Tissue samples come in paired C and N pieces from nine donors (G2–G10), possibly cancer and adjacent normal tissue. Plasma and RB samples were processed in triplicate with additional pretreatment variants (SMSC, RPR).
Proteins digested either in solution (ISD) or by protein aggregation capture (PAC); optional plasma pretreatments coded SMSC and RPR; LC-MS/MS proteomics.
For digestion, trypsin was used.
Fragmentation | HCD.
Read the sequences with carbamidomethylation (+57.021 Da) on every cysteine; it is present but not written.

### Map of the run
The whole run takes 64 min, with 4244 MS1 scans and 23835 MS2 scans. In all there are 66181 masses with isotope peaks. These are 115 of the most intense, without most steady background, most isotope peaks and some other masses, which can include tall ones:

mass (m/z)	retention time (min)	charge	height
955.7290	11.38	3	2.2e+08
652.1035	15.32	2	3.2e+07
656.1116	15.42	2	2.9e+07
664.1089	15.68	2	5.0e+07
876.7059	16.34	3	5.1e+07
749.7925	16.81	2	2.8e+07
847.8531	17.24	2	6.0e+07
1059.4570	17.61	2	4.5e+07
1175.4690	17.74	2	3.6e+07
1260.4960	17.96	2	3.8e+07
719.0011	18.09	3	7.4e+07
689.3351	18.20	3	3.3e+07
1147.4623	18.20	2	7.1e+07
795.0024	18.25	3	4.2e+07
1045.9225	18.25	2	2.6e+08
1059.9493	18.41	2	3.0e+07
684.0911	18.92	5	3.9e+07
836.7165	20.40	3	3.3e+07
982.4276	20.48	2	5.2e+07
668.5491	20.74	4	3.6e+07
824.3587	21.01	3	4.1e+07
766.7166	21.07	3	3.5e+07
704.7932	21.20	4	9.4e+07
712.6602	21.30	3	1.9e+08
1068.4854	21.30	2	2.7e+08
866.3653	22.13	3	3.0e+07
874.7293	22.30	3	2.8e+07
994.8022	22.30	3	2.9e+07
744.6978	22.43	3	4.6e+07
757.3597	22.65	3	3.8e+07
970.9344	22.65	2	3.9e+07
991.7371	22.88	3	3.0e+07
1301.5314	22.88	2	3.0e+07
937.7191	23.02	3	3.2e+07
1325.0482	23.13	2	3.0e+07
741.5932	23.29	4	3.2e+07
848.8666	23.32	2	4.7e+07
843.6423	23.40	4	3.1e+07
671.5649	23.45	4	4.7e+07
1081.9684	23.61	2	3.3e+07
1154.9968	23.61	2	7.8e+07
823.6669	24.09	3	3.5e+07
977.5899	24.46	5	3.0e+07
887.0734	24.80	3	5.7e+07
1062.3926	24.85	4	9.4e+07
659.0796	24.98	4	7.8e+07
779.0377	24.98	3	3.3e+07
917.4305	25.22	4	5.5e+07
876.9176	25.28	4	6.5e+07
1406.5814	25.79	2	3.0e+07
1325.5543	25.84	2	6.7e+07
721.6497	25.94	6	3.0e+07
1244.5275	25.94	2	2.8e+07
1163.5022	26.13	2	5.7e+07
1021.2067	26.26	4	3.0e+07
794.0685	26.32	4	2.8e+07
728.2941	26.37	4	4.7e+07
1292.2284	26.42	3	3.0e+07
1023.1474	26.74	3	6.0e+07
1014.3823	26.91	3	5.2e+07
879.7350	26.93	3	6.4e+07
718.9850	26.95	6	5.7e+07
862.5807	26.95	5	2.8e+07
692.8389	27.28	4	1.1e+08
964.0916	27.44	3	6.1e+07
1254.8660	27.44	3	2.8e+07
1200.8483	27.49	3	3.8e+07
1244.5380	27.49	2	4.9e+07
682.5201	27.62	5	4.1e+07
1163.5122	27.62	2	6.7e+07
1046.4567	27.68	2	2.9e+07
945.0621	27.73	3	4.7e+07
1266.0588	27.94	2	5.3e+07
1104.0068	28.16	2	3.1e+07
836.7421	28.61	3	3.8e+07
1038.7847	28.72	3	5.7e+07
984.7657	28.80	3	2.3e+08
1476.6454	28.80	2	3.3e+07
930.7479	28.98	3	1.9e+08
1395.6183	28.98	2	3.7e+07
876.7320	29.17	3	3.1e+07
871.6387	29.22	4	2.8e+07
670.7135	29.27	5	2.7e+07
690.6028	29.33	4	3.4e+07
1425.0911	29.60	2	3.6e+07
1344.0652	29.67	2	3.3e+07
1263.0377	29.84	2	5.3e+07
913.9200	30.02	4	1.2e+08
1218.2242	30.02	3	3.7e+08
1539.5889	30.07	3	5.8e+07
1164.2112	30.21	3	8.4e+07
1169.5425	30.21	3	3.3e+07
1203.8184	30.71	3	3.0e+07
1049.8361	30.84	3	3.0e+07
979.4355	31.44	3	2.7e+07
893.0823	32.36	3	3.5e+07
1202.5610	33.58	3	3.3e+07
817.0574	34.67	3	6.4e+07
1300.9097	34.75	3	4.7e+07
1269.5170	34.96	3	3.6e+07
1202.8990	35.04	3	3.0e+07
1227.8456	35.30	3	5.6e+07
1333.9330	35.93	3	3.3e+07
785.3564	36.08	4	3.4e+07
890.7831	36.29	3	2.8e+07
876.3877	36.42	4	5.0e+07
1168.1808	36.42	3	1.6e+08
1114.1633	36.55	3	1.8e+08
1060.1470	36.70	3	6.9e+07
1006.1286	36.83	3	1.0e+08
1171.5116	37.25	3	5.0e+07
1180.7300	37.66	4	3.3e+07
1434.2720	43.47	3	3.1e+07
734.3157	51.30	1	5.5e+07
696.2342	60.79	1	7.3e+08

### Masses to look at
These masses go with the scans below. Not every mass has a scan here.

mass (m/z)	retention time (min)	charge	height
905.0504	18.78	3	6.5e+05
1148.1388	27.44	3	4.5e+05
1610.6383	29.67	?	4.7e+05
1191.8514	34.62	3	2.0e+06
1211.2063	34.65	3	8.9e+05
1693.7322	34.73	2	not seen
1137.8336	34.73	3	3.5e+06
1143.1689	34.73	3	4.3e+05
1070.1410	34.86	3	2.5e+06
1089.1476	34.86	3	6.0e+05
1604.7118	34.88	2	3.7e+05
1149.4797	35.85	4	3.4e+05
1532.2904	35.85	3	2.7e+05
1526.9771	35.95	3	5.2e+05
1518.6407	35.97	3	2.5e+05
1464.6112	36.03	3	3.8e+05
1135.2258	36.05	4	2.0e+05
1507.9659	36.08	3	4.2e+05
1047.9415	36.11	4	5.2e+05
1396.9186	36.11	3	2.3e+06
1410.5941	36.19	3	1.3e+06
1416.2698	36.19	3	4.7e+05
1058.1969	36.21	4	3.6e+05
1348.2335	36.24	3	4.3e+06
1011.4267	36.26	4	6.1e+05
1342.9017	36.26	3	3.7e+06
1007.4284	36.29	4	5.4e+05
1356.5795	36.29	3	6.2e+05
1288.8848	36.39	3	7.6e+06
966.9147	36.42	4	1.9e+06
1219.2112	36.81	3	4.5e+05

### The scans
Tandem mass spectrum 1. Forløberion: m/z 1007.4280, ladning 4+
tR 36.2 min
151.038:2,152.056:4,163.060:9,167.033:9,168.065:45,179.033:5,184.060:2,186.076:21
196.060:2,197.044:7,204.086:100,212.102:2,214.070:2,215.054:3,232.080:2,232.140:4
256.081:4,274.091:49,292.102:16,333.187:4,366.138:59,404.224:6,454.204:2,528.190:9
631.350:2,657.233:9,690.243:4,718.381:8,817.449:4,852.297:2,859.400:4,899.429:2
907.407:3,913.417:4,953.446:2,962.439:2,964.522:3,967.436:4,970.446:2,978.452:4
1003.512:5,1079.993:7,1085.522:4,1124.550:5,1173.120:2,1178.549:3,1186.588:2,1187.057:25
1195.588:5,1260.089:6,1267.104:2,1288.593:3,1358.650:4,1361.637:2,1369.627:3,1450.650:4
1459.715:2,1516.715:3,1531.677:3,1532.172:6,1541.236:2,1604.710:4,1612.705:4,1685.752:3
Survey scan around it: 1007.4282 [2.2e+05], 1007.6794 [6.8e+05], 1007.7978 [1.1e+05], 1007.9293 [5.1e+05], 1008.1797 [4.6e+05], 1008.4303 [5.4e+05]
Call: ITPNNN(+1856.66)GTYACFVSNLATGR
How sure: probable
Fragment annotation: 168.07: ox HexNAc-2H2O, 186.08: ox HexNAc-H2O, 204.09: ox HexNAc, 212.10: internal-PN, 232.14: y2, 274.09: ox NeuAc-H2O, 292.10: ox NeuAc, 333.19: y3, 366.14: ox HexHexNAc, 404.22: y4, 528.19: ox Hex2HexNAc, 631.35: y6, 657.23: ox HexHexNAcNeuAc, 718.38: y7, 817.45: y8, 859.40: Y2^3+, 913.42: Y3^3+, 964.52: y9, 967.44: Y4^3+, 978.45: y18^2+, 1085.52: Y0^2+, 1124.55: y10, 1178.55: y11-17, 1187.06: Y1^2+, 1195.59: y11, 1260.09: Y1+Fuc^2+, 1288.59: Y2^2+, 1358.65: y12, 1361.64: Y2+Fuc^2+, 1369.63: Y3^2+, 1450.65: Y4^2+, 1516.72: y14, 1531.68: Y5^2+, 1532.17: Y5^2+ isotope

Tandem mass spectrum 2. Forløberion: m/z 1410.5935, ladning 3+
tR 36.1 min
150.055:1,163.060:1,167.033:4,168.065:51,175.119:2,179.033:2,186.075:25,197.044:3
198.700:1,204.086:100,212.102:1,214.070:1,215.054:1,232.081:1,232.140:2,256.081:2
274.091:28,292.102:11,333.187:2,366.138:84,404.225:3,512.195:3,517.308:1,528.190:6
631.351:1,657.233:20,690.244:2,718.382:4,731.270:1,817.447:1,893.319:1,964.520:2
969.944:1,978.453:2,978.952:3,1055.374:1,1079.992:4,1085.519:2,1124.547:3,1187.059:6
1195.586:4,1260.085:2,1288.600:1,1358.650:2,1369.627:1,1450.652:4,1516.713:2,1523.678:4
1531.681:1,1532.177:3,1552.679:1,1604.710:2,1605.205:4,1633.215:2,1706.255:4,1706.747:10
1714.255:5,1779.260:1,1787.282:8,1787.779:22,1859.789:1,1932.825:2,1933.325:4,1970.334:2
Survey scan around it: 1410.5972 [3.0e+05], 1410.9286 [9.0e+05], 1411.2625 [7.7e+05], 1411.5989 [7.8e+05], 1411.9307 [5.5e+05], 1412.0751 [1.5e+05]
Call: ITPNNN(+2059.73)GTYACFVSNLATGR
How sure: probable
Fragment annotation: 168.07: ox HexNAc-2H2O, 175.12: y1, 186.08: ox HexNAc-H2O, 204.09: ox HexNAc, 212.10: internal-PN, 232.14: y2, 274.09: ox NeuAc-H2O, 292.10: ox NeuAc, 333.19: y3, 366.14: ox HexHexNAc, 404.23: y4, 512.20: ox HexHexNAcFuc, 517.31: y5, 528.19: ox Hex2HexNAc, 631.35: y6, 657.23: ox HexHexNAcNeuAc, 718.38: y7, 817.45: y8, 964.52: y9, 969.94: y18-17^2+, 978.45: y18^2+, 978.95: y18^2+ isotope, 1085.52: Y0^2+, 1124.55: y10, 1187.06: Y1^2+, 1195.59: y11, 1260.09: Y1+Fuc^2+, 1288.60: Y2^2+, 1358.65: y12, 1369.63: Y3^2+, 1450.65: Y4^2+, 1516.71: y14, 1531.68: Y5^2+, 1532.18: Y5^2+ isotope

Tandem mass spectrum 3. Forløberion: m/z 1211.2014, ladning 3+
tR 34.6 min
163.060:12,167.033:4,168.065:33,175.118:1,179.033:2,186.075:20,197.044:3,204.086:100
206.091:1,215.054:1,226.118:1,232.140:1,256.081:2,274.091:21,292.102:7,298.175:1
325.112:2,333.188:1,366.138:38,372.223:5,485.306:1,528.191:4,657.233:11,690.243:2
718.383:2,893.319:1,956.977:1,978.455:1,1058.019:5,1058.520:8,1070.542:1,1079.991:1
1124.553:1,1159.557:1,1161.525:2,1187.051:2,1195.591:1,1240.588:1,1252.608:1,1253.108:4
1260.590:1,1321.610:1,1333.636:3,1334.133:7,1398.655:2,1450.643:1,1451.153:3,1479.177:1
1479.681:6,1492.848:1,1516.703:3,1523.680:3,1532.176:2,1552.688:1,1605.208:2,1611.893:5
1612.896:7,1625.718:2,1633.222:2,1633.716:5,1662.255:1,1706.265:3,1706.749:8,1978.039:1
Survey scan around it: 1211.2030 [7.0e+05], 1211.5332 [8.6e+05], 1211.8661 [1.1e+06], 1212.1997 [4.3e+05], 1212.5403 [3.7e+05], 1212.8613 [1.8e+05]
Call: ITPNNNGTYACFVSNLATGR plus an N-glycan near 1461 Da; its composition is open, taking the precursor as the M+1 isotope peak
How sure: probable
Fragment annotation: 168.07: ox HexNAc-2H2O, 175.12: y1, 186.08: ox HexNAc-H2O, 204.09: ox HexNAc, 232.14: y2, 333.19: y3, 366.14: ox HexHexNAc, 528.19: ox Hex2HexNAc, 718.38: y7, 978.46: y18^2+, 1124.55: y10, 1187.05: Y1^2+, 1195.59: y11, 1450.64: Y4^2+, 1451.15: Y4^2+ isotope, 1516.70: y14

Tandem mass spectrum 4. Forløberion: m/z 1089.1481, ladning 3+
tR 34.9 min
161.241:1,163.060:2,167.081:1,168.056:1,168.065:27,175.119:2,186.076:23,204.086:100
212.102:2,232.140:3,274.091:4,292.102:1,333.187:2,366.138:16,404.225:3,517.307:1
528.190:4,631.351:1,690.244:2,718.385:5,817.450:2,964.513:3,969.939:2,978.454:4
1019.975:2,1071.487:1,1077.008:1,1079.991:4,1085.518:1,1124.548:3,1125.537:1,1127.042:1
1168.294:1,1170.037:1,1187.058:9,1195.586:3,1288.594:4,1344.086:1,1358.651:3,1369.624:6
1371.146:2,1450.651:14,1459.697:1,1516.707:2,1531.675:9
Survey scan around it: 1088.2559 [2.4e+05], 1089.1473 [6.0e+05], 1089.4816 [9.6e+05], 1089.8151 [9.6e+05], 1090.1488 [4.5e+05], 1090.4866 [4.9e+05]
Call: ITPNNNGTYACFVSNLATGR carrying about 1095 Da of N-glycan of unsettled composition
How sure: probable
Fragment annotation: 168.07: ox HexNAc-2H2O, 175.12: y1, 186.08: ox HexNAc-H2O, 204.09: ox HexNAc, 212.10: internal-PN, 232.14: y2, 333.19: y3, 366.14: ox HexHexNAc, 404.23: y4, 517.31: y5, 528.19: ox Hex2HexNAc, 631.35: y6, 718.39: y7, 817.45: y8, 964.51: y9, 969.94: y18-17^2+, 978.45: y18^2+, 1019.98: y19-18^2+, 1085.52: Y0^2+, 1124.55: y10, 1187.06: Y1^2+, 1195.59: y11, 1288.59: Y2^2+, 1358.65: y12, 1369.62: Y3^2+, 1450.65: Y4^2+, 1459.70: y13, 1516.71: y14, 1531.68: Y5^2+

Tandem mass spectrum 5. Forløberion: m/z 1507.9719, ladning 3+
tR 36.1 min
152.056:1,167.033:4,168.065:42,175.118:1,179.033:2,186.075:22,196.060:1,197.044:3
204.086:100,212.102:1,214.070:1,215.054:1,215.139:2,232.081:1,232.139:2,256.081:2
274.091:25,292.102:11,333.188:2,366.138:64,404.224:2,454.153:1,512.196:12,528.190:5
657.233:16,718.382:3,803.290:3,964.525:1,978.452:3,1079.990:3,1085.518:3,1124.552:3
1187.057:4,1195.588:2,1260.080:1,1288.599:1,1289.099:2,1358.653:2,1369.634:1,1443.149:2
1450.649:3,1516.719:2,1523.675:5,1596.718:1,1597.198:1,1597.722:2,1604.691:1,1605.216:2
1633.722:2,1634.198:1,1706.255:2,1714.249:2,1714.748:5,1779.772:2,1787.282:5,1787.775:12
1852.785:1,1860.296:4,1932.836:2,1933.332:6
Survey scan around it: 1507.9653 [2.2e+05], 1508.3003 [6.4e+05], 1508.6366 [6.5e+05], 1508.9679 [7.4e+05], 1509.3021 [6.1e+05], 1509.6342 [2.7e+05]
Call: ITPNNNGTYACFVSNLATGR plus an N-glycan near 2352 Da; its composition is open
How sure: probable
Fragment annotation: 168.07: ox HexNAc-2H2O, 175.12: y1, 186.08: ox HexNAc-H2O, 204.09: ox HexNAc, 212.10: internal-PN, 215.14: b2, 232.14: y2, 274.09: ox NeuAc-H2O, 292.10: ox NeuAc, 333.19: y3, 366.14: ox HexHexNAc, 404.22: y4, 512.20: ox HexHexNAcFuc, 528.19: ox Hex2HexNAc, 657.23: ox HexHexNAcNeuAc, 718.38: y7, 964.53: y9, 978.45: y18^2+, 1085.52: Y0^2+, 1124.55: y10, 1187.06: Y1^2+, 1195.59: y11, 1260.08: Y1+Fuc^2+, 1288.60: Y2^2+, 1289.10: Y2^2+ isotope, 1358.65: y12, 1369.63: Y3^2+, 1450.65: Y4^2+, 1516.72: y14

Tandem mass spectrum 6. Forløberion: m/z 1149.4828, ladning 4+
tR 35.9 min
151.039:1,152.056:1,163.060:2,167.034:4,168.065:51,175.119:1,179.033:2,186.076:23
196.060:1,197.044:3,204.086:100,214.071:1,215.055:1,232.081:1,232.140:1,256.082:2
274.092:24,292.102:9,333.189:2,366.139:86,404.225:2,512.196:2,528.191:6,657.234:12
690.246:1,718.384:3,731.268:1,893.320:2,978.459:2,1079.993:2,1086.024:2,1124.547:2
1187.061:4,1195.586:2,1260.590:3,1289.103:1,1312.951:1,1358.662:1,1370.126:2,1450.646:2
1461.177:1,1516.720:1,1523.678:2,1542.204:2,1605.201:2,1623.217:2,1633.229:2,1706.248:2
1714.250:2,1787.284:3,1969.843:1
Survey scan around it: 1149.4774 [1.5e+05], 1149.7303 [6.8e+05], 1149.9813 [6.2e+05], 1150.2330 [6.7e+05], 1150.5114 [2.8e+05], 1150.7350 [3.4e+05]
Call: ITPNNN(+2424.87)GTYACFVSNLATGR
How sure: probable
Fragment annotation: 168.07: ox HexNAc-2H2O, 175.12: y1, 186.08: ox HexNAc-H2O, 204.09: ox HexNAc, 232.14: y2, 274.09: ox NeuAc-H2O, 292.10: ox NeuAc, 333.19: y3, 366.14: ox HexHexNAc, 404.23: y4, 512.20: ox HexHexNAcFuc, 528.19: ox Hex2HexNAc, 657.23: ox HexHexNAcNeuAc, 718.38: y7, 978.46: y18^2+, 1124.55: y10, 1187.06: Y1^2+, 1195.59: y11, 1358.66: y12, 1450.65: Y4^2+, 1516.72: y14

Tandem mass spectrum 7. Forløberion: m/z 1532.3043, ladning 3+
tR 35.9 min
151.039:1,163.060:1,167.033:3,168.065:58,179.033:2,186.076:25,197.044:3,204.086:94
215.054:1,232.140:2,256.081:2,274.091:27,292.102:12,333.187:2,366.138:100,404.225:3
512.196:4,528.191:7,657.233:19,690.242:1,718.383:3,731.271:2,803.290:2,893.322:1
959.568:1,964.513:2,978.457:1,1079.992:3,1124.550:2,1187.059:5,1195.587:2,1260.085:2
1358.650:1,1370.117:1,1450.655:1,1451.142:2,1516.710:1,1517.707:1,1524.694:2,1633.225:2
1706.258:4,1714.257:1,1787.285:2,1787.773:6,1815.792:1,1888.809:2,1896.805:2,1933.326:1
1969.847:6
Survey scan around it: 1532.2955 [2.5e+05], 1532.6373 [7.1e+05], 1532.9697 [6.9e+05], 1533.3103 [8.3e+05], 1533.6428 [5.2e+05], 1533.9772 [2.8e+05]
Call: ITPNNN(+2424.87)GTYACFVSNLATGR
How sure: probable
Fragment annotation: 168.07: ox HexNAc-2H2O, 186.08: ox HexNAc-H2O, 204.09: ox HexNAc, 232.14: y2, 274.09: ox NeuAc-H2O, 292.10: ox NeuAc, 333.19: y3, 366.14: ox HexHexNAc, 404.23: y4, 512.20: ox HexHexNAcFuc, 528.19: ox Hex2HexNAc, 657.23: ox HexHexNAcNeuAc, 718.38: y7, 964.51: y9, 978.46: y18^2+, 1124.55: y10, 1187.06: Y1^2+, 1195.59: y11, 1260.09: Y1+Fuc^2+, 1358.65: y12, 1450.66: Y4^2+, 1516.71: y14, 1517.71: y14 isotope

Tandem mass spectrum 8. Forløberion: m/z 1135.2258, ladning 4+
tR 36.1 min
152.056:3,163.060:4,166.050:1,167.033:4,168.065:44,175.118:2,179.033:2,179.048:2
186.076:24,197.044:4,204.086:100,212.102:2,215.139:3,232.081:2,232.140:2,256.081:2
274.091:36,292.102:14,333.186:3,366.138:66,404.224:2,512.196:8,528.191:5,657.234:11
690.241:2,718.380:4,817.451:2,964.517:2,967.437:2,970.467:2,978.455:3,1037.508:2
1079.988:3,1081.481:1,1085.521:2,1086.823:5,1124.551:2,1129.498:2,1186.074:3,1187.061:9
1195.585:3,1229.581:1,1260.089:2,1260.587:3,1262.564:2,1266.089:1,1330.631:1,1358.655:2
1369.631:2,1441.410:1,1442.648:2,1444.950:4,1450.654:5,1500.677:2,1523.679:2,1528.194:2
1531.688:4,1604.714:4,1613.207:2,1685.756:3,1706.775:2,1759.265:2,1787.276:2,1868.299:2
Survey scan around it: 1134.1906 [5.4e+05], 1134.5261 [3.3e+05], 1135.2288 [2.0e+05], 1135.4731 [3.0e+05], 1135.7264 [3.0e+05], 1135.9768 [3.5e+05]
Call: ITPNNNGTYACFVSNLATGR with an N-glycan of about 2368 Da, composition not settled
How sure: probable
Fragment annotation: 168.07: ox HexNAc-2H2O, 175.12: y1, 186.08: ox HexNAc-H2O, 204.09: ox HexNAc, 212.10: internal-PN, 215.14: b2, 232.14: y2, 274.09: ox NeuAc-H2O, 292.10: ox NeuAc, 333.19: y3, 366.14: ox HexHexNAc, 404.22: y4, 512.20: ox HexHexNAcFuc, 528.19: ox Hex2HexNAc, 657.23: ox HexHexNAcNeuAc, 718.38: y7, 817.45: y8, 964.52: y9, 967.44: Y4^3+, 978.46: y18^2+, 1085.52: Y0^2+, 1124.55: y10, 1187.06: Y1^2+, 1195.59: y11, 1260.09: Y1+Fuc^2+, 1260.59: Y1+Fuc^2+ isotope, 1358.66: y12, 1369.63: Y3^2+, 1450.65: Y4^2+, 1531.69: Y5^2+

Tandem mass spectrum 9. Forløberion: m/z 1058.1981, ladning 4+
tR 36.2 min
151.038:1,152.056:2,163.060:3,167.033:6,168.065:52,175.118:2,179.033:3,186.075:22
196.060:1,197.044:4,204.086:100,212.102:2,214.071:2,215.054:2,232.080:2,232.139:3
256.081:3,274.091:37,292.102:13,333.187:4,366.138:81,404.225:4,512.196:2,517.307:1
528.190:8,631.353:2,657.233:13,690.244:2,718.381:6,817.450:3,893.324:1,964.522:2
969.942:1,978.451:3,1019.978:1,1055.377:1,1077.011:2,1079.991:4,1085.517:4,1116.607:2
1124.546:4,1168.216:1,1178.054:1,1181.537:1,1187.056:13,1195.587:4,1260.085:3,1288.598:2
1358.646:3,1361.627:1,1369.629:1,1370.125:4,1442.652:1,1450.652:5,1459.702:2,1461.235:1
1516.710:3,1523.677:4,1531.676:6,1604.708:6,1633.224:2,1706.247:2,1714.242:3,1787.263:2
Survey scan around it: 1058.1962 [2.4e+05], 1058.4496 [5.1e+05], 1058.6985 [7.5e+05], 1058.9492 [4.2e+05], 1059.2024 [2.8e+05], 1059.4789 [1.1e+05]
Call: ITPNNN(+2059.73)GTYACFVSNLATGR
How sure: probable
Fragment annotation: 168.07: ox HexNAc-2H2O, 175.12: y1, 186.08: ox HexNAc-H2O, 204.09: ox HexNAc, 212.10: internal-PN, 232.14: y2, 274.09: ox NeuAc-H2O, 292.10: ox NeuAc, 333.19: y3, 366.14: ox HexHexNAc, 404.23: y4, 512.20: ox HexHexNAcFuc, 517.31: y5, 528.19: ox Hex2HexNAc, 631.35: y6, 657.23: ox HexHexNAcNeuAc, 718.38: y7, 817.45: y8, 964.52: y9, 969.94: y18-17^2+, 978.45: y18^2+, 1019.98: y19-18^2+, 1085.52: Y0^2+, 1124.55: y10, 1187.06: Y1^2+, 1195.59: y11, 1260.09: Y1+Fuc^2+, 1288.60: Y2^2+, 1358.65: y12, 1361.63: Y2+Fuc^2+, 1369.63: Y3^2+, 1370.13: Y3^2+ isotope, 1450.65: Y4^2+, 1459.70: y13, 1516.71: y14, 1531.68: Y5^2+

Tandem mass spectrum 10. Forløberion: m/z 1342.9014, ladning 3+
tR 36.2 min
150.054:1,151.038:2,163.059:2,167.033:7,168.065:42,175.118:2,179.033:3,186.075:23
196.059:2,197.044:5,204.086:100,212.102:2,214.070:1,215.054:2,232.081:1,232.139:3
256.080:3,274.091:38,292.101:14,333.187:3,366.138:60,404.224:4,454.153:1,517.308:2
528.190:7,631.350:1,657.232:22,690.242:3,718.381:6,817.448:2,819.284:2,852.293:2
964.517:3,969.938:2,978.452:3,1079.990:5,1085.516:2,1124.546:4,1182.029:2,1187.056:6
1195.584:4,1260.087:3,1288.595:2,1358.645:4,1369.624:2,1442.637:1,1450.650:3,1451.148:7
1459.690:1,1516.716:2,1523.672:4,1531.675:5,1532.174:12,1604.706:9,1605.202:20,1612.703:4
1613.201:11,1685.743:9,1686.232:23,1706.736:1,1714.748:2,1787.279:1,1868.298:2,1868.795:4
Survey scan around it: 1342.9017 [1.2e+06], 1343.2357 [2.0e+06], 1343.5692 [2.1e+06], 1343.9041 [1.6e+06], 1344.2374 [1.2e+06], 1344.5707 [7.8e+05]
Call: ITPNNN(+1856.66)GTYACFVSNLATGR
How sure: probable
Fragment annotation: 168.07: ox HexNAc-2H2O, 175.12: y1, 186.08: ox HexNAc-H2O, 204.09: ox HexNAc, 212.10: internal-PN, 232.14: y2, 274.09: ox NeuAc-H2O, 292.10: ox NeuAc, 333.19: y3, 366.14: ox HexHexNAc, 404.22: y4, 517.31: y5, 528.19: ox Hex2HexNAc, 631.35: y6, 657.23: ox HexHexNAcNeuAc, 718.38: y7, 817.45: y8, 964.52: y9, 969.94: y18-17^2+, 978.45: y18^2+, 1085.52: Y0^2+, 1124.55: y10, 1187.06: Y1^2+, 1195.58: y11, 1260.09: Y1+Fuc^2+, 1288.60: Y2^2+, 1358.65: y12, 1369.62: Y3^2+, 1450.65: Y4^2+, 1451.15: Y4^2+ isotope, 1459.69: y13, 1516.72: y14, 1531.68: Y5^2+, 1532.17: Y5^2+ isotope

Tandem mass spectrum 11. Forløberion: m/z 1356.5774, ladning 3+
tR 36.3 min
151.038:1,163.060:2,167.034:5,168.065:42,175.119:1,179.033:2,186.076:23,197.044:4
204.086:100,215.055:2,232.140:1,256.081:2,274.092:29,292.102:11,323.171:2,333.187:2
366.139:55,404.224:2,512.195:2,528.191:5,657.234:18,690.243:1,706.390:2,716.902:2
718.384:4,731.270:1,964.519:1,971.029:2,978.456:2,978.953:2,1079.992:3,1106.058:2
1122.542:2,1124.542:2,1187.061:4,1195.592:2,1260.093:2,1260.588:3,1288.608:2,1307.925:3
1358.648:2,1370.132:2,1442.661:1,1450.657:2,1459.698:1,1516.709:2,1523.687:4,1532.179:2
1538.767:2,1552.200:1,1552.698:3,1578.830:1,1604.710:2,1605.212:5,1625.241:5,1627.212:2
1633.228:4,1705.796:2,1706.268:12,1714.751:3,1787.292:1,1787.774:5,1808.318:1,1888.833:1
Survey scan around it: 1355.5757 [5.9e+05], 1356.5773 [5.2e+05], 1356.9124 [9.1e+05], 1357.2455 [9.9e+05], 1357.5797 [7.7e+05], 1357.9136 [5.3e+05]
Call: ITPNNN(+1897.68)GTYACFVSNLATGR
How sure: probable
Fragment annotation: 168.07: ox HexNAc-2H2O, 175.12: y1, 186.08: ox HexNAc-H2O, 204.09: ox HexNAc, 232.14: y2, 274.09: ox NeuAc-H2O, 292.10: ox NeuAc, 333.19: y3, 366.14: ox HexHexNAc, 404.22: y4, 512.20: ox HexHexNAcFuc, 528.19: ox Hex2HexNAc, 657.23: ox HexHexNAcNeuAc, 718.38: y7, 964.52: y9, 978.46: y18^2+, 978.95: y18^2+ isotope, 1124.54: y10, 1187.06: Y1^2+, 1195.59: y11, 1260.09: Y1+Fuc^2+, 1260.59: Y1+Fuc^2+ isotope, 1288.61: Y2^2+, 1358.65: y12, 1442.66: y13-17, 1450.66: Y4^2+, 1459.70: y13, 1516.71: y14

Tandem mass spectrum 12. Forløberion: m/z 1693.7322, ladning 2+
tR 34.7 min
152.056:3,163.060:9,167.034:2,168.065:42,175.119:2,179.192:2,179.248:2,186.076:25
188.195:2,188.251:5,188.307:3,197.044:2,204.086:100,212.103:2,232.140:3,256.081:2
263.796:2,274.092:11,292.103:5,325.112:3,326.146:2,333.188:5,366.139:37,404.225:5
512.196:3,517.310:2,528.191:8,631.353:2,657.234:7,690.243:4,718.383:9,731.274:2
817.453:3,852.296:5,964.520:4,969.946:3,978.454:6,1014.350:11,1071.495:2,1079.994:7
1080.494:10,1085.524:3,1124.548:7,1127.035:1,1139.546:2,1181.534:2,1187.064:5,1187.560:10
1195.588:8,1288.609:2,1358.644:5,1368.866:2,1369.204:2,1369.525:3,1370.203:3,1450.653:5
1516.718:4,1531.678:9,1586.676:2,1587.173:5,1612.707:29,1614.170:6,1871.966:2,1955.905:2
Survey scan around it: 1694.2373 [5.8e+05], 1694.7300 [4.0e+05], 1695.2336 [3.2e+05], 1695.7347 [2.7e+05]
Call: ITPNNNGTYACFVSNLATGR carrying about 1216 Da of N-glycan of unsettled composition
How sure: probable
Fragment annotation: 168.07: ox HexNAc-2H2O, 175.12: y1, 186.08: ox HexNAc-H2O, 204.09: ox HexNAc, 212.10: internal-PN, 232.14: y2, 326.15: internal-PNN, 333.19: y3, 366.14: ox HexHexNAc, 404.23: y4, 517.31: y5, 528.19: ox Hex2HexNAc, 631.35: y6, 718.38: y7, 817.45: y8, 964.52: y9, 969.95: y18-17^2+, 978.45: y18^2+, 1085.52: Y0^2+, 1124.55: y10, 1187.06: Y1^2+, 1187.56: Y1^2+ isotope, 1195.59: y11, 1288.61: Y2^2+, 1358.64: y12, 1450.65: Y4^2+, 1516.72: y14, 1531.68: Y5^2+, 1955.91: y18

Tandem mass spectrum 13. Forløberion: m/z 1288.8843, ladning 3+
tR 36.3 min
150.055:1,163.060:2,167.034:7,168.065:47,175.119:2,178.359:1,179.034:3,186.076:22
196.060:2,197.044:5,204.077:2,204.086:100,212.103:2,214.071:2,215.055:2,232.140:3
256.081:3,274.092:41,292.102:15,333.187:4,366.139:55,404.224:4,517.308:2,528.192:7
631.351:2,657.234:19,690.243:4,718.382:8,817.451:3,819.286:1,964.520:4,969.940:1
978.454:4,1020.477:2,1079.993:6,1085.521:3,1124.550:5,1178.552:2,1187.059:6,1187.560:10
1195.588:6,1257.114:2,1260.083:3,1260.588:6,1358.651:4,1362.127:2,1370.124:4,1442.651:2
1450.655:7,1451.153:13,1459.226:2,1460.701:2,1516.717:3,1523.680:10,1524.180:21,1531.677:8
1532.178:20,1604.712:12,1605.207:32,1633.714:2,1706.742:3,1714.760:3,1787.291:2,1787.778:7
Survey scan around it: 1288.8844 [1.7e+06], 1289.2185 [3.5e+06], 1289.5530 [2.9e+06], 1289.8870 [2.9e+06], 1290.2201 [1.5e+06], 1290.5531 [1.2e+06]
Call: ITPNNN(+1694.60)GTYACFVSNLATGR
How sure: probable
Fragment annotation: 168.07: ox HexNAc-2H2O, 175.12: y1, 186.08: ox HexNAc-H2O, 204.09: ox HexNAc, 212.10: internal-PN, 232.14: y2, 274.09: ox NeuAc-H2O, 292.10: ox NeuAc, 333.19: y3, 366.14: ox HexHexNAc, 404.22: y4, 517.31: y5, 528.19: ox Hex2HexNAc, 631.35: y6, 657.23: ox HexHexNAcNeuAc, 718.38: y7, 817.45: y8, 964.52: y9, 969.94: y18-17^2+, 978.45: y18^2+, 1085.52: Y0^2+, 1124.55: y10, 1178.55: y11-17, 1187.06: Y1^2+, 1187.56: Y1^2+ isotope, 1195.59: y11, 1260.08: Y1+Fuc^2+, 1260.59: Y1+Fuc^2+ isotope, 1358.65: y12, 1450.66: Y4^2+, 1451.15: Y4^2+ isotope, 1516.72: y14, 1531.68: Y5^2+, 1532.18: Y5^2+ isotope

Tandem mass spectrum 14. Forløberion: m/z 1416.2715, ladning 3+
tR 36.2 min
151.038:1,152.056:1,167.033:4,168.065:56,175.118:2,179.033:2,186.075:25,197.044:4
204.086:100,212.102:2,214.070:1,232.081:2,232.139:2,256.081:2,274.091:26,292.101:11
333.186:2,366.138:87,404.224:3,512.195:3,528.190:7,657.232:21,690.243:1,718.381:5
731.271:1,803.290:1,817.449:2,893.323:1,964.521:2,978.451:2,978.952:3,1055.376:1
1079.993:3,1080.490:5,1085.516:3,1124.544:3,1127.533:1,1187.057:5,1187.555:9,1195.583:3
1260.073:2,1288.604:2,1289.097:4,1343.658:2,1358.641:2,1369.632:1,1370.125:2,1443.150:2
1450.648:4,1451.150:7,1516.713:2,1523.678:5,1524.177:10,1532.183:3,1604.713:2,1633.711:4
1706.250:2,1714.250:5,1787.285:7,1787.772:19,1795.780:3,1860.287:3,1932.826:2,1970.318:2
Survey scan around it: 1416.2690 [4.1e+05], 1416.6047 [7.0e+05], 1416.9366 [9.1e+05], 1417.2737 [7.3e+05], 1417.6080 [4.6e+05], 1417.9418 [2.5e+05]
Call: ITPNNNGTYACFVSNLATGR carrying about 2077 Da of N-glycan of unsettled composition
How sure: probable
Fragment annotation: 168.07: ox HexNAc-2H2O, 175.12: y1, 186.08: ox HexNAc-H2O, 204.09: ox HexNAc, 212.10: internal-PN, 232.14: y2, 333.19: y3, 366.14: ox HexHexNAc, 404.22: y4, 512.20: ox HexHexNAcFuc, 528.19: ox Hex2HexNAc, 718.38: y7, 817.45: y8, 964.52: y9, 978.45: y18^2+, 978.95: y18^2+ isotope, 1085.52: Y0^2+, 1124.54: y10, 1187.06: Y1^2+, 1187.56: Y1^2+ isotope, 1195.58: y11, 1260.07: Y1+Fuc^2+, 1288.60: Y2^2+, 1289.10: Y2^2+ isotope, 1358.64: y12, 1369.63: Y3^2+, 1370.13: Y3^2+ isotope, 1450.65: Y4^2+, 1451.15: Y4^2+ isotope, 1516.71: y14

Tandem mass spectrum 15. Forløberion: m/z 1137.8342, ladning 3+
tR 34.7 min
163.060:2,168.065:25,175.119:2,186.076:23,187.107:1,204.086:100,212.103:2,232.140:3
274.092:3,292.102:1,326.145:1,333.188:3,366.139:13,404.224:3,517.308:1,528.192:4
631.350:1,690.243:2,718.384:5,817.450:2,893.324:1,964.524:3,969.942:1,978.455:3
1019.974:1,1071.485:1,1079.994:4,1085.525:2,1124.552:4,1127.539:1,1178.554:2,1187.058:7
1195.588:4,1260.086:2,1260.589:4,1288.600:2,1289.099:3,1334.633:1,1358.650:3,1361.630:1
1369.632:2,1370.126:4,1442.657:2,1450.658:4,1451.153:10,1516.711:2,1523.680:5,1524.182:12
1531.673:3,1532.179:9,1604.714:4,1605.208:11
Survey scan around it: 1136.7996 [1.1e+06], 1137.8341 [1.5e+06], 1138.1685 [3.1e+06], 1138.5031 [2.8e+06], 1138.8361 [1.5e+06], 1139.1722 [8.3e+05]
Call: ITPNNNGTYACFVSNLATGR plus an N-glycan near 1241 Da; its composition is open
How sure: probable
Fragment annotation: 168.07: ox HexNAc-2H2O, 175.12: y1, 186.08: ox HexNAc-H2O, 187.11: internal-VS, 204.09: ox HexNAc, 212.10: internal-PN, 232.14: y2, 326.15: internal-PNN, 333.19: y3, 366.14: ox HexHexNAc, 404.22: y4, 517.31: y5, 528.19: ox Hex2HexNAc, 631.35: y6, 718.38: y7, 817.45: y8, 964.52: y9, 969.94: y18-17^2+, 978.46: y18^2+, 1019.97: y19-18^2+, 1085.53: Y0^2+, 1124.55: y10, 1178.55: y11-17, 1187.06: Y1^2+, 1195.59: y11, 1260.09: Y1+Fuc^2+, 1260.59: Y1+Fuc^2+ isotope, 1288.60: Y2^2+, 1289.10: Y2^2+ isotope, 1358.65: y12, 1361.63: Y2+Fuc^2+, 1369.63: Y3^2+, 1370.13: Y3^2+ isotope, 1442.66: y13-17, 1450.66: Y4^2+, 1451.15: Y4^2+ isotope, 1516.71: y14, 1531.67: Y5^2+, 1532.18: Y5^2+ isotope

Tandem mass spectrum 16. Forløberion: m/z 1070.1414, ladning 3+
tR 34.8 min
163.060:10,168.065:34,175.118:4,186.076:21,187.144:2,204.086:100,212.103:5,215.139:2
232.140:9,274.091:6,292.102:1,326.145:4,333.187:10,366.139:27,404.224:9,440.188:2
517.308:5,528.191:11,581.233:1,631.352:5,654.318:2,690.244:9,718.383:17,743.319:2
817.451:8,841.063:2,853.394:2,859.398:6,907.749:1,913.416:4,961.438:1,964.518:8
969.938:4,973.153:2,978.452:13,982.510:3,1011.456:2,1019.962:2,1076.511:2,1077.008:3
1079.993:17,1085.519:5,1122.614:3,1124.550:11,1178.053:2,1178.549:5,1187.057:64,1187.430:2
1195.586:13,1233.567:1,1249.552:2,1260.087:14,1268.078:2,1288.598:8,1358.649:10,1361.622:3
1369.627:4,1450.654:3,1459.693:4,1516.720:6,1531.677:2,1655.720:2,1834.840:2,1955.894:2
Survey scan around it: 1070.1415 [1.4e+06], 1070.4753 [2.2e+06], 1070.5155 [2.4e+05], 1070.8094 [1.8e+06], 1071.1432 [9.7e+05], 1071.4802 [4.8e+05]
Call: ITPNNNGTYACFVSNLATGR plus an N-glycan near 1038 Da; its composition is open
How sure: probable
Fragment annotation: 168.07: ox HexNAc-2H2O, 175.12: y1, 186.08: ox HexNAc-H2O, 187.14: a2, 204.09: ox HexNAc, 212.10: internal-PN, 215.14: b2, 232.14: y2, 326.15: internal-PNN, 333.19: y3, 366.14: ox HexHexNAc, 404.22: y4, 440.19: internal-PNNN, 517.31: y5, 528.19: ox Hex2HexNAc, 631.35: y6, 654.32: b6, 718.38: y7, 817.45: y8, 859.40: Y2^3+, 913.42: Y3^3+, 964.52: y9, 969.94: y18-17^2+, 978.45: y18^2+, 1019.96: y19-18^2+, 1085.52: Y0^2+, 1124.55: y10, 1178.55: y11-17, 1187.06: Y1^2+, 1195.59: y11, 1260.09: Y1+Fuc^2+, 1288.60: Y2^2+, 1358.65: y12, 1361.62: Y2+Fuc^2+, 1369.63: Y3^2+, 1450.65: Y4^2+, 1459.69: y13, 1516.72: y14, 1531.68: Y5^2+, 1955.89: y18

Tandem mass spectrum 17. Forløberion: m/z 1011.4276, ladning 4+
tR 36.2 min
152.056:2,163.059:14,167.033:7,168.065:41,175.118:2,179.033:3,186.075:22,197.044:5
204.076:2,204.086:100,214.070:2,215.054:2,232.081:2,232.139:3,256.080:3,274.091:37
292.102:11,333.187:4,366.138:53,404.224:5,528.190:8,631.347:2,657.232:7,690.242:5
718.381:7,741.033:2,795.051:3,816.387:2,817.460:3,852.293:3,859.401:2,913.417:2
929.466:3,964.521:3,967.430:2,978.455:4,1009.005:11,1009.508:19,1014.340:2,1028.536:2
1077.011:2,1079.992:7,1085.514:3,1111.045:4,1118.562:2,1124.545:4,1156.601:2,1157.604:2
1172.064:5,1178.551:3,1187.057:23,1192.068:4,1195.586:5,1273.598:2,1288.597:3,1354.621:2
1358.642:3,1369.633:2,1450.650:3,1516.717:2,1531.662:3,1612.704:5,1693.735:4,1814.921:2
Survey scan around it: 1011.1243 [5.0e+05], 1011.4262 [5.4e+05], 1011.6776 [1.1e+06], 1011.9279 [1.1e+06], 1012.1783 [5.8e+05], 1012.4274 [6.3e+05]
Call: ITPNNN(+1872.65)GTYACFVSNLATGR
How sure: probable
Fragment annotation: 168.07: ox HexNAc-2H2O, 175.12: y1, 186.08: ox HexNAc-H2O, 204.09: ox HexNAc, 232.14: y2, 274.09: ox NeuAc-H2O, 292.10: ox NeuAc, 333.19: y3, 366.14: ox HexHexNAc, 404.22: y4, 528.19: ox Hex2HexNAc, 631.35: y6, 657.23: ox HexHexNAcNeuAc, 718.38: y7, 859.40: Y2^3+, 913.42: Y3^3+, 964.52: y9, 967.43: Y4^3+, 978.46: y18^2+, 1085.51: Y0^2+, 1124.55: y10, 1178.55: y11-17, 1187.06: Y1^2+, 1195.59: y11, 1288.60: Y2^2+, 1358.64: y12, 1369.63: Y3^2+, 1450.65: Y4^2+, 1516.72: y14, 1531.66: Y5^2+

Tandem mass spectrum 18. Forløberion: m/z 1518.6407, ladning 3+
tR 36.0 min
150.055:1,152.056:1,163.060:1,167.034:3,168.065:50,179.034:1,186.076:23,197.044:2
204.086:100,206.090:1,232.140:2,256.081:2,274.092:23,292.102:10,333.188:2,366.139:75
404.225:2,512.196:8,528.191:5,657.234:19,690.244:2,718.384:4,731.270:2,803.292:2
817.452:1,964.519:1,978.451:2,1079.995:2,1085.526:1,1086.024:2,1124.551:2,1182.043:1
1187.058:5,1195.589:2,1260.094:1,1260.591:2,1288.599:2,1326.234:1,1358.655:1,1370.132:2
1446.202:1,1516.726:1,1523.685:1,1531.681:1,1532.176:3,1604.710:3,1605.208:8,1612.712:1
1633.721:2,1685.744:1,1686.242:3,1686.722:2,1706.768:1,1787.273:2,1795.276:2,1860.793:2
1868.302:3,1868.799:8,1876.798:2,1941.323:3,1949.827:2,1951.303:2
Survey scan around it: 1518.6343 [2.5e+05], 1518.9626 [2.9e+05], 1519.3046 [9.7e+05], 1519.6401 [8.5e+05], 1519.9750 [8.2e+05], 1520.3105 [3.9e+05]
Call: ITPNNNGTYACFVSNLATGR carrying about 2384 Da of N-glycan of unsettled composition
How sure: probable
Fragment annotation: 168.07: ox HexNAc-2H2O, 186.08: ox HexNAc-H2O, 204.09: ox HexNAc, 232.14: y2, 274.09: ox NeuAc-H2O, 292.10: ox NeuAc, 333.19: y3, 366.14: ox HexHexNAc, 404.23: y4, 512.20: ox HexHexNAcFuc, 528.19: ox Hex2HexNAc, 657.23: ox HexHexNAcNeuAc, 718.38: y7, 817.45: y8, 964.52: y9, 978.45: y18^2+, 1085.53: Y0^2+, 1086.02: Y0^2+ isotope, 1124.55: y10, 1187.06: Y1^2+, 1195.59: y11, 1260.09: Y1+Fuc^2+, 1260.59: Y1+Fuc^2+ isotope, 1288.60: Y2^2+, 1358.66: y12, 1516.73: y14, 1531.68: Y5^2+, 1532.18: Y5^2+ isotope

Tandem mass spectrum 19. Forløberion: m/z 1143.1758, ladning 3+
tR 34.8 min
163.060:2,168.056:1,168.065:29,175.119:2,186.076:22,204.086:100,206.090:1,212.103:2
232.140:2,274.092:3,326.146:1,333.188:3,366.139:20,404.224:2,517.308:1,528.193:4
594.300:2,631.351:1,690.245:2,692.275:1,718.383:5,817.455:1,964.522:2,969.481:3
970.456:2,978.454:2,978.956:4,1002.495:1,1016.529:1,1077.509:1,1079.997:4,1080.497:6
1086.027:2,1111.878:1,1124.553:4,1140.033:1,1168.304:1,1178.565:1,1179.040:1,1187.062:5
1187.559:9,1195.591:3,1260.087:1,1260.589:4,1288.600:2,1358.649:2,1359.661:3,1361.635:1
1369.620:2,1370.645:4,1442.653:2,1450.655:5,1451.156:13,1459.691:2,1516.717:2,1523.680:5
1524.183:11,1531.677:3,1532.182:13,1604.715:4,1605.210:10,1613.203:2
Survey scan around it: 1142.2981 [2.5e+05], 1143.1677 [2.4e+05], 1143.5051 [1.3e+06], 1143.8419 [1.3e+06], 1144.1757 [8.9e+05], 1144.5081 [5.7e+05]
Call: ITPNNNGTYACFVSNLATGR with an N-glycan of about 1257 Da, composition not settled
How sure: probable
Fragment annotation: 168.07: ox HexNAc-2H2O, 175.12: y1, 186.08: ox HexNAc-H2O, 204.09: ox HexNAc, 212.10: internal-PN, 232.14: y2, 326.15: internal-PNN, 333.19: y3, 366.14: ox HexHexNAc, 404.22: y4, 517.31: y5, 528.19: ox Hex2HexNAc, 631.35: y6, 718.38: y7, 817.46: y8, 964.52: y9, 978.45: y18^2+, 978.96: y18^2+ isotope, 1124.55: y10, 1178.57: y11-17, 1187.06: Y1^2+, 1187.56: Y1^2+ isotope, 1195.59: y11, 1288.60: Y2^2+, 1358.65: y12, 1359.66: y12 isotope, 1369.62: Y3^2+, 1450.66: Y4^2+, 1451.16: Y4^2+ isotope, 1459.69: y13, 1516.72: y14, 1531.68: Y5^2+

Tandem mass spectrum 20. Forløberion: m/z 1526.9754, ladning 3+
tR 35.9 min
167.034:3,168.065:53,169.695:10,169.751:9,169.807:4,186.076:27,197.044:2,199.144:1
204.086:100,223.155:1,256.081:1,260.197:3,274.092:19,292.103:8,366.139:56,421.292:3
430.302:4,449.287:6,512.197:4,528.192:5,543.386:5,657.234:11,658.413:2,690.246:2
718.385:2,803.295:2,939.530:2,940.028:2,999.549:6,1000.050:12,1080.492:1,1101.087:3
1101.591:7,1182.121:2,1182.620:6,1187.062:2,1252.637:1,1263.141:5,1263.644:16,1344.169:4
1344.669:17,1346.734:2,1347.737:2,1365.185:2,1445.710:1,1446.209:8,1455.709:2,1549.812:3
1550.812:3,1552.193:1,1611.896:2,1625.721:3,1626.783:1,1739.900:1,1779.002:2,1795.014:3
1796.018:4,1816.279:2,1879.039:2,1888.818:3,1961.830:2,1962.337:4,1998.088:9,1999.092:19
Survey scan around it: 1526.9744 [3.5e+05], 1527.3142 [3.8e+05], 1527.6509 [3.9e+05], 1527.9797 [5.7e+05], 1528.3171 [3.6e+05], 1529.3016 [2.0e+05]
Call: not identified

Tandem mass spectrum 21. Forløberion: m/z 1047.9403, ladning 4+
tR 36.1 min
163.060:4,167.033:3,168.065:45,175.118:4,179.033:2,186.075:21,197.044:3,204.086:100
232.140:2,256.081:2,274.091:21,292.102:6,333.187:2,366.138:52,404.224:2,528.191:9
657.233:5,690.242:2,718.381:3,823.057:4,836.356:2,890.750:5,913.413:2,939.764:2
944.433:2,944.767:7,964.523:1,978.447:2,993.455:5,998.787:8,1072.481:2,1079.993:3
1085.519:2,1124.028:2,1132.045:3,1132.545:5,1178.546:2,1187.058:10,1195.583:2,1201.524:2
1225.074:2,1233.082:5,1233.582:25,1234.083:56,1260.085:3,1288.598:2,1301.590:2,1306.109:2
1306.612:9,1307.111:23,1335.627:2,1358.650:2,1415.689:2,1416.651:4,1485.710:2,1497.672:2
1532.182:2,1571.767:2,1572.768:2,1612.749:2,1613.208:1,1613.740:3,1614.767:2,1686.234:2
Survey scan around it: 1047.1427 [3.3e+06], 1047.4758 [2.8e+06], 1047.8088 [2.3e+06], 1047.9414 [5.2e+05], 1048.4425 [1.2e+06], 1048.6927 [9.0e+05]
Call: ITPNNN(+2018.71)GTYACFVSNLATGR
How sure: probable
Fragment annotation: 168.07: ox HexNAc-2H2O, 175.12: y1, 186.08: ox HexNAc-H2O, 204.09: ox HexNAc, 232.14: y2, 274.09: ox NeuAc-H2O, 292.10: ox NeuAc, 333.19: y3, 366.14: ox HexHexNAc, 404.22: y4, 528.19: ox Hex2HexNAc, 657.23: ox HexHexNAcNeuAc, 718.38: y7, 913.41: Y3^3+, 964.52: y9, 978.45: y18^2+, 1085.52: Y0^2+, 1187.06: Y1^2+, 1195.58: y11, 1260.09: Y1+Fuc^2+, 1288.60: Y2^2+, 1358.65: y12, 1612.75: y15-18, 1613.74: y15-17

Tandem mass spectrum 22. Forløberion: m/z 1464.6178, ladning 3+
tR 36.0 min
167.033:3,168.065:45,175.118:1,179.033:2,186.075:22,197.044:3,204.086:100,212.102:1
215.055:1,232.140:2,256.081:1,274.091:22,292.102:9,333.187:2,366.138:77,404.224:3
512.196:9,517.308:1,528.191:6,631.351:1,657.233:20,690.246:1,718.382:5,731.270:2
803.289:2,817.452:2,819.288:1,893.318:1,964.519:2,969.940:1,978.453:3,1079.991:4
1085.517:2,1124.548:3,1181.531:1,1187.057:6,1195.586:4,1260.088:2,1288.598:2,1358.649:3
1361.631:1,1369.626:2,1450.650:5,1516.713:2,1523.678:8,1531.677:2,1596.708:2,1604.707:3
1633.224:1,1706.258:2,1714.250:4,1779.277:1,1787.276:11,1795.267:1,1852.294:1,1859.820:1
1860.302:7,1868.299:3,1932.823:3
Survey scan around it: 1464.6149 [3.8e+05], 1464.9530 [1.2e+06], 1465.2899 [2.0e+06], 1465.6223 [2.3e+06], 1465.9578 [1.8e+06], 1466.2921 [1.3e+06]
Call: ITPNNN(+2221.79)GTYACFVSNLATGR
How sure: probable
Fragment annotation: 168.07: ox HexNAc-2H2O, 175.12: y1, 186.08: ox HexNAc-H2O, 204.09: ox HexNAc, 212.10: internal-PN, 232.14: y2, 274.09: ox NeuAc-H2O, 292.10: ox NeuAc, 333.19: y3, 366.14: ox HexHexNAc, 404.22: y4, 512.20: ox HexHexNAcFuc, 517.31: y5, 528.19: ox Hex2HexNAc, 631.35: y6, 657.23: ox HexHexNAcNeuAc, 718.38: y7, 817.45: y8, 964.52: y9, 969.94: y18-17^2+, 978.45: y18^2+, 1085.52: Y0^2+, 1124.55: y10, 1187.06: Y1^2+, 1195.59: y11, 1260.09: Y1+Fuc^2+, 1288.60: Y2^2+, 1358.65: y12, 1361.63: Y2+Fuc^2+, 1369.63: Y3^2+, 1450.65: Y4^2+, 1516.71: y14, 1531.68: Y5^2+

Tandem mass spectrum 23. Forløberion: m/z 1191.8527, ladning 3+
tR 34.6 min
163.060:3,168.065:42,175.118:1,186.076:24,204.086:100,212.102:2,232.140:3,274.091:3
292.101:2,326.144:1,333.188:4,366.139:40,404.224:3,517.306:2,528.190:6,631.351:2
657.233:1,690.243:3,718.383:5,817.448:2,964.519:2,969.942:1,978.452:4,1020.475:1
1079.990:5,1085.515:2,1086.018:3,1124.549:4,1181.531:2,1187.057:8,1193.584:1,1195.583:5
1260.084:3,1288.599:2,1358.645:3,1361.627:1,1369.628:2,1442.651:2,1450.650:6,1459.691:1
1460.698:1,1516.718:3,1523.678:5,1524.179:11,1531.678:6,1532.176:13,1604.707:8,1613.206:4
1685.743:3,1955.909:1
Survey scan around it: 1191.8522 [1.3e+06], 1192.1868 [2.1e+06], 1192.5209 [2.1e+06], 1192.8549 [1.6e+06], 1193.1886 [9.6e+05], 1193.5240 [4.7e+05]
Call: ITPNNNGTYACFVSNLATGR with an N-glycan of about 1404 Da, composition not settled
How sure: probable
Fragment annotation: 168.07: ox HexNAc-2H2O, 175.12: y1, 186.08: ox HexNAc-H2O, 204.09: ox HexNAc, 212.10: internal-PN, 232.14: y2, 326.14: internal-PNN, 333.19: y3, 366.14: ox HexHexNAc, 404.22: y4, 517.31: y5, 528.19: ox Hex2HexNAc, 631.35: y6, 718.38: y7, 817.45: y8, 964.52: y9, 969.94: y18-17^2+, 978.45: y18^2+, 1085.52: Y0^2+, 1086.02: Y0^2+ isotope, 1124.55: y10, 1187.06: Y1^2+, 1195.58: y11, 1260.08: Y1+Fuc^2+, 1288.60: Y2^2+, 1358.65: y12, 1361.63: Y2+Fuc^2+, 1369.63: Y3^2+, 1450.65: Y4^2+, 1459.69: y13, 1460.70: y13 isotope, 1516.72: y14, 1531.68: Y5^2+, 1532.18: Y5^2+ isotope, 1955.91: y18

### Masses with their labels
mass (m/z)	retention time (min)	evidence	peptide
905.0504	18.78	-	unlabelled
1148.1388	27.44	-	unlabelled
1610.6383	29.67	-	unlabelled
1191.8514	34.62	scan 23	ITPNNNGTYACFVSNLATGR carrying about 1404 Da of N-glycan of unsettled composition
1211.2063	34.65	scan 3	ITPNNNGTYACFVSNLATGR, glycosylated (about 1461 Da of glycan, composition uncertain), taking the precursor as the M+1 isotope peak
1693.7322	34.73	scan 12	ITPNNNGTYACFVSNLATGR with an N-glycan of about 1216 Da, composition not settled
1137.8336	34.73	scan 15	ITPNNNGTYACFVSNLATGR carrying about 1241 Da of N-glycan of unsettled composition
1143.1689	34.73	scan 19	ITPNNNGTYACFVSNLATGR carrying about 1257 Da of N-glycan of unsettled composition
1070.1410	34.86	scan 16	ITPNNNGTYACFVSNLATGR carrying about 1038 Da of N-glycan of unsettled composition
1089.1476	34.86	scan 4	ITPNNNGTYACFVSNLATGR, glycosylated (about 1095 Da of glycan, composition uncertain)
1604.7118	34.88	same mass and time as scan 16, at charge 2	ITPNNNGTYACFVSNLATGR carrying about 1038 Da of N-glycan of unsettled composition
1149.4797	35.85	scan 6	ITPNNN(+2424.87)GTYACFVSNLATGR
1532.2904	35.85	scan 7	ITPNNN(+2424.87)GTYACFVSNLATGR
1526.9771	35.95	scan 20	unlabelled
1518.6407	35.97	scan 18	ITPNNNGTYACFVSNLATGR with an N-glycan of about 2384 Da, composition not settled
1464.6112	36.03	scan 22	ITPNNN(+2221.79)GTYACFVSNLATGR
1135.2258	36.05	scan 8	ITPNNNGTYACFVSNLATGR with an N-glycan of about 2368 Da, composition not settled
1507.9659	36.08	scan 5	ITPNNNGTYACFVSNLATGR plus an N-glycan near 2352 Da; its composition is open
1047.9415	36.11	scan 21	ITPNNN(+2018.71)GTYACFVSNLATGR
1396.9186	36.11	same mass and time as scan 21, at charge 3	ITPNNN(+2018.71)GTYACFVSNLATGR
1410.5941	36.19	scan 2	ITPNNN(+2059.73)GTYACFVSNLATGR
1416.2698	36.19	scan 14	ITPNNNGTYACFVSNLATGR with an N-glycan of about 2077 Da, composition not settled
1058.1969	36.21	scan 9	ITPNNN(+2059.73)GTYACFVSNLATGR
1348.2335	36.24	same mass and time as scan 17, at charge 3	ITPNNN(+1872.65)GTYACFVSNLATGR
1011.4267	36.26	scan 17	ITPNNN(+1872.65)GTYACFVSNLATGR
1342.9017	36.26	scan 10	ITPNNN(+1856.66)GTYACFVSNLATGR
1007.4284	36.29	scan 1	ITPNNN(+1856.66)GTYACFVSNLATGR
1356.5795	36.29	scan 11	ITPNNN(+1897.68)GTYACFVSNLATGR
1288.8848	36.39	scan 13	ITPNNN(+1694.60)GTYACFVSNLATGR
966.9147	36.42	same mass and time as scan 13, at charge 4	ITPNNN(+1694.60)GTYACFVSNLATGR
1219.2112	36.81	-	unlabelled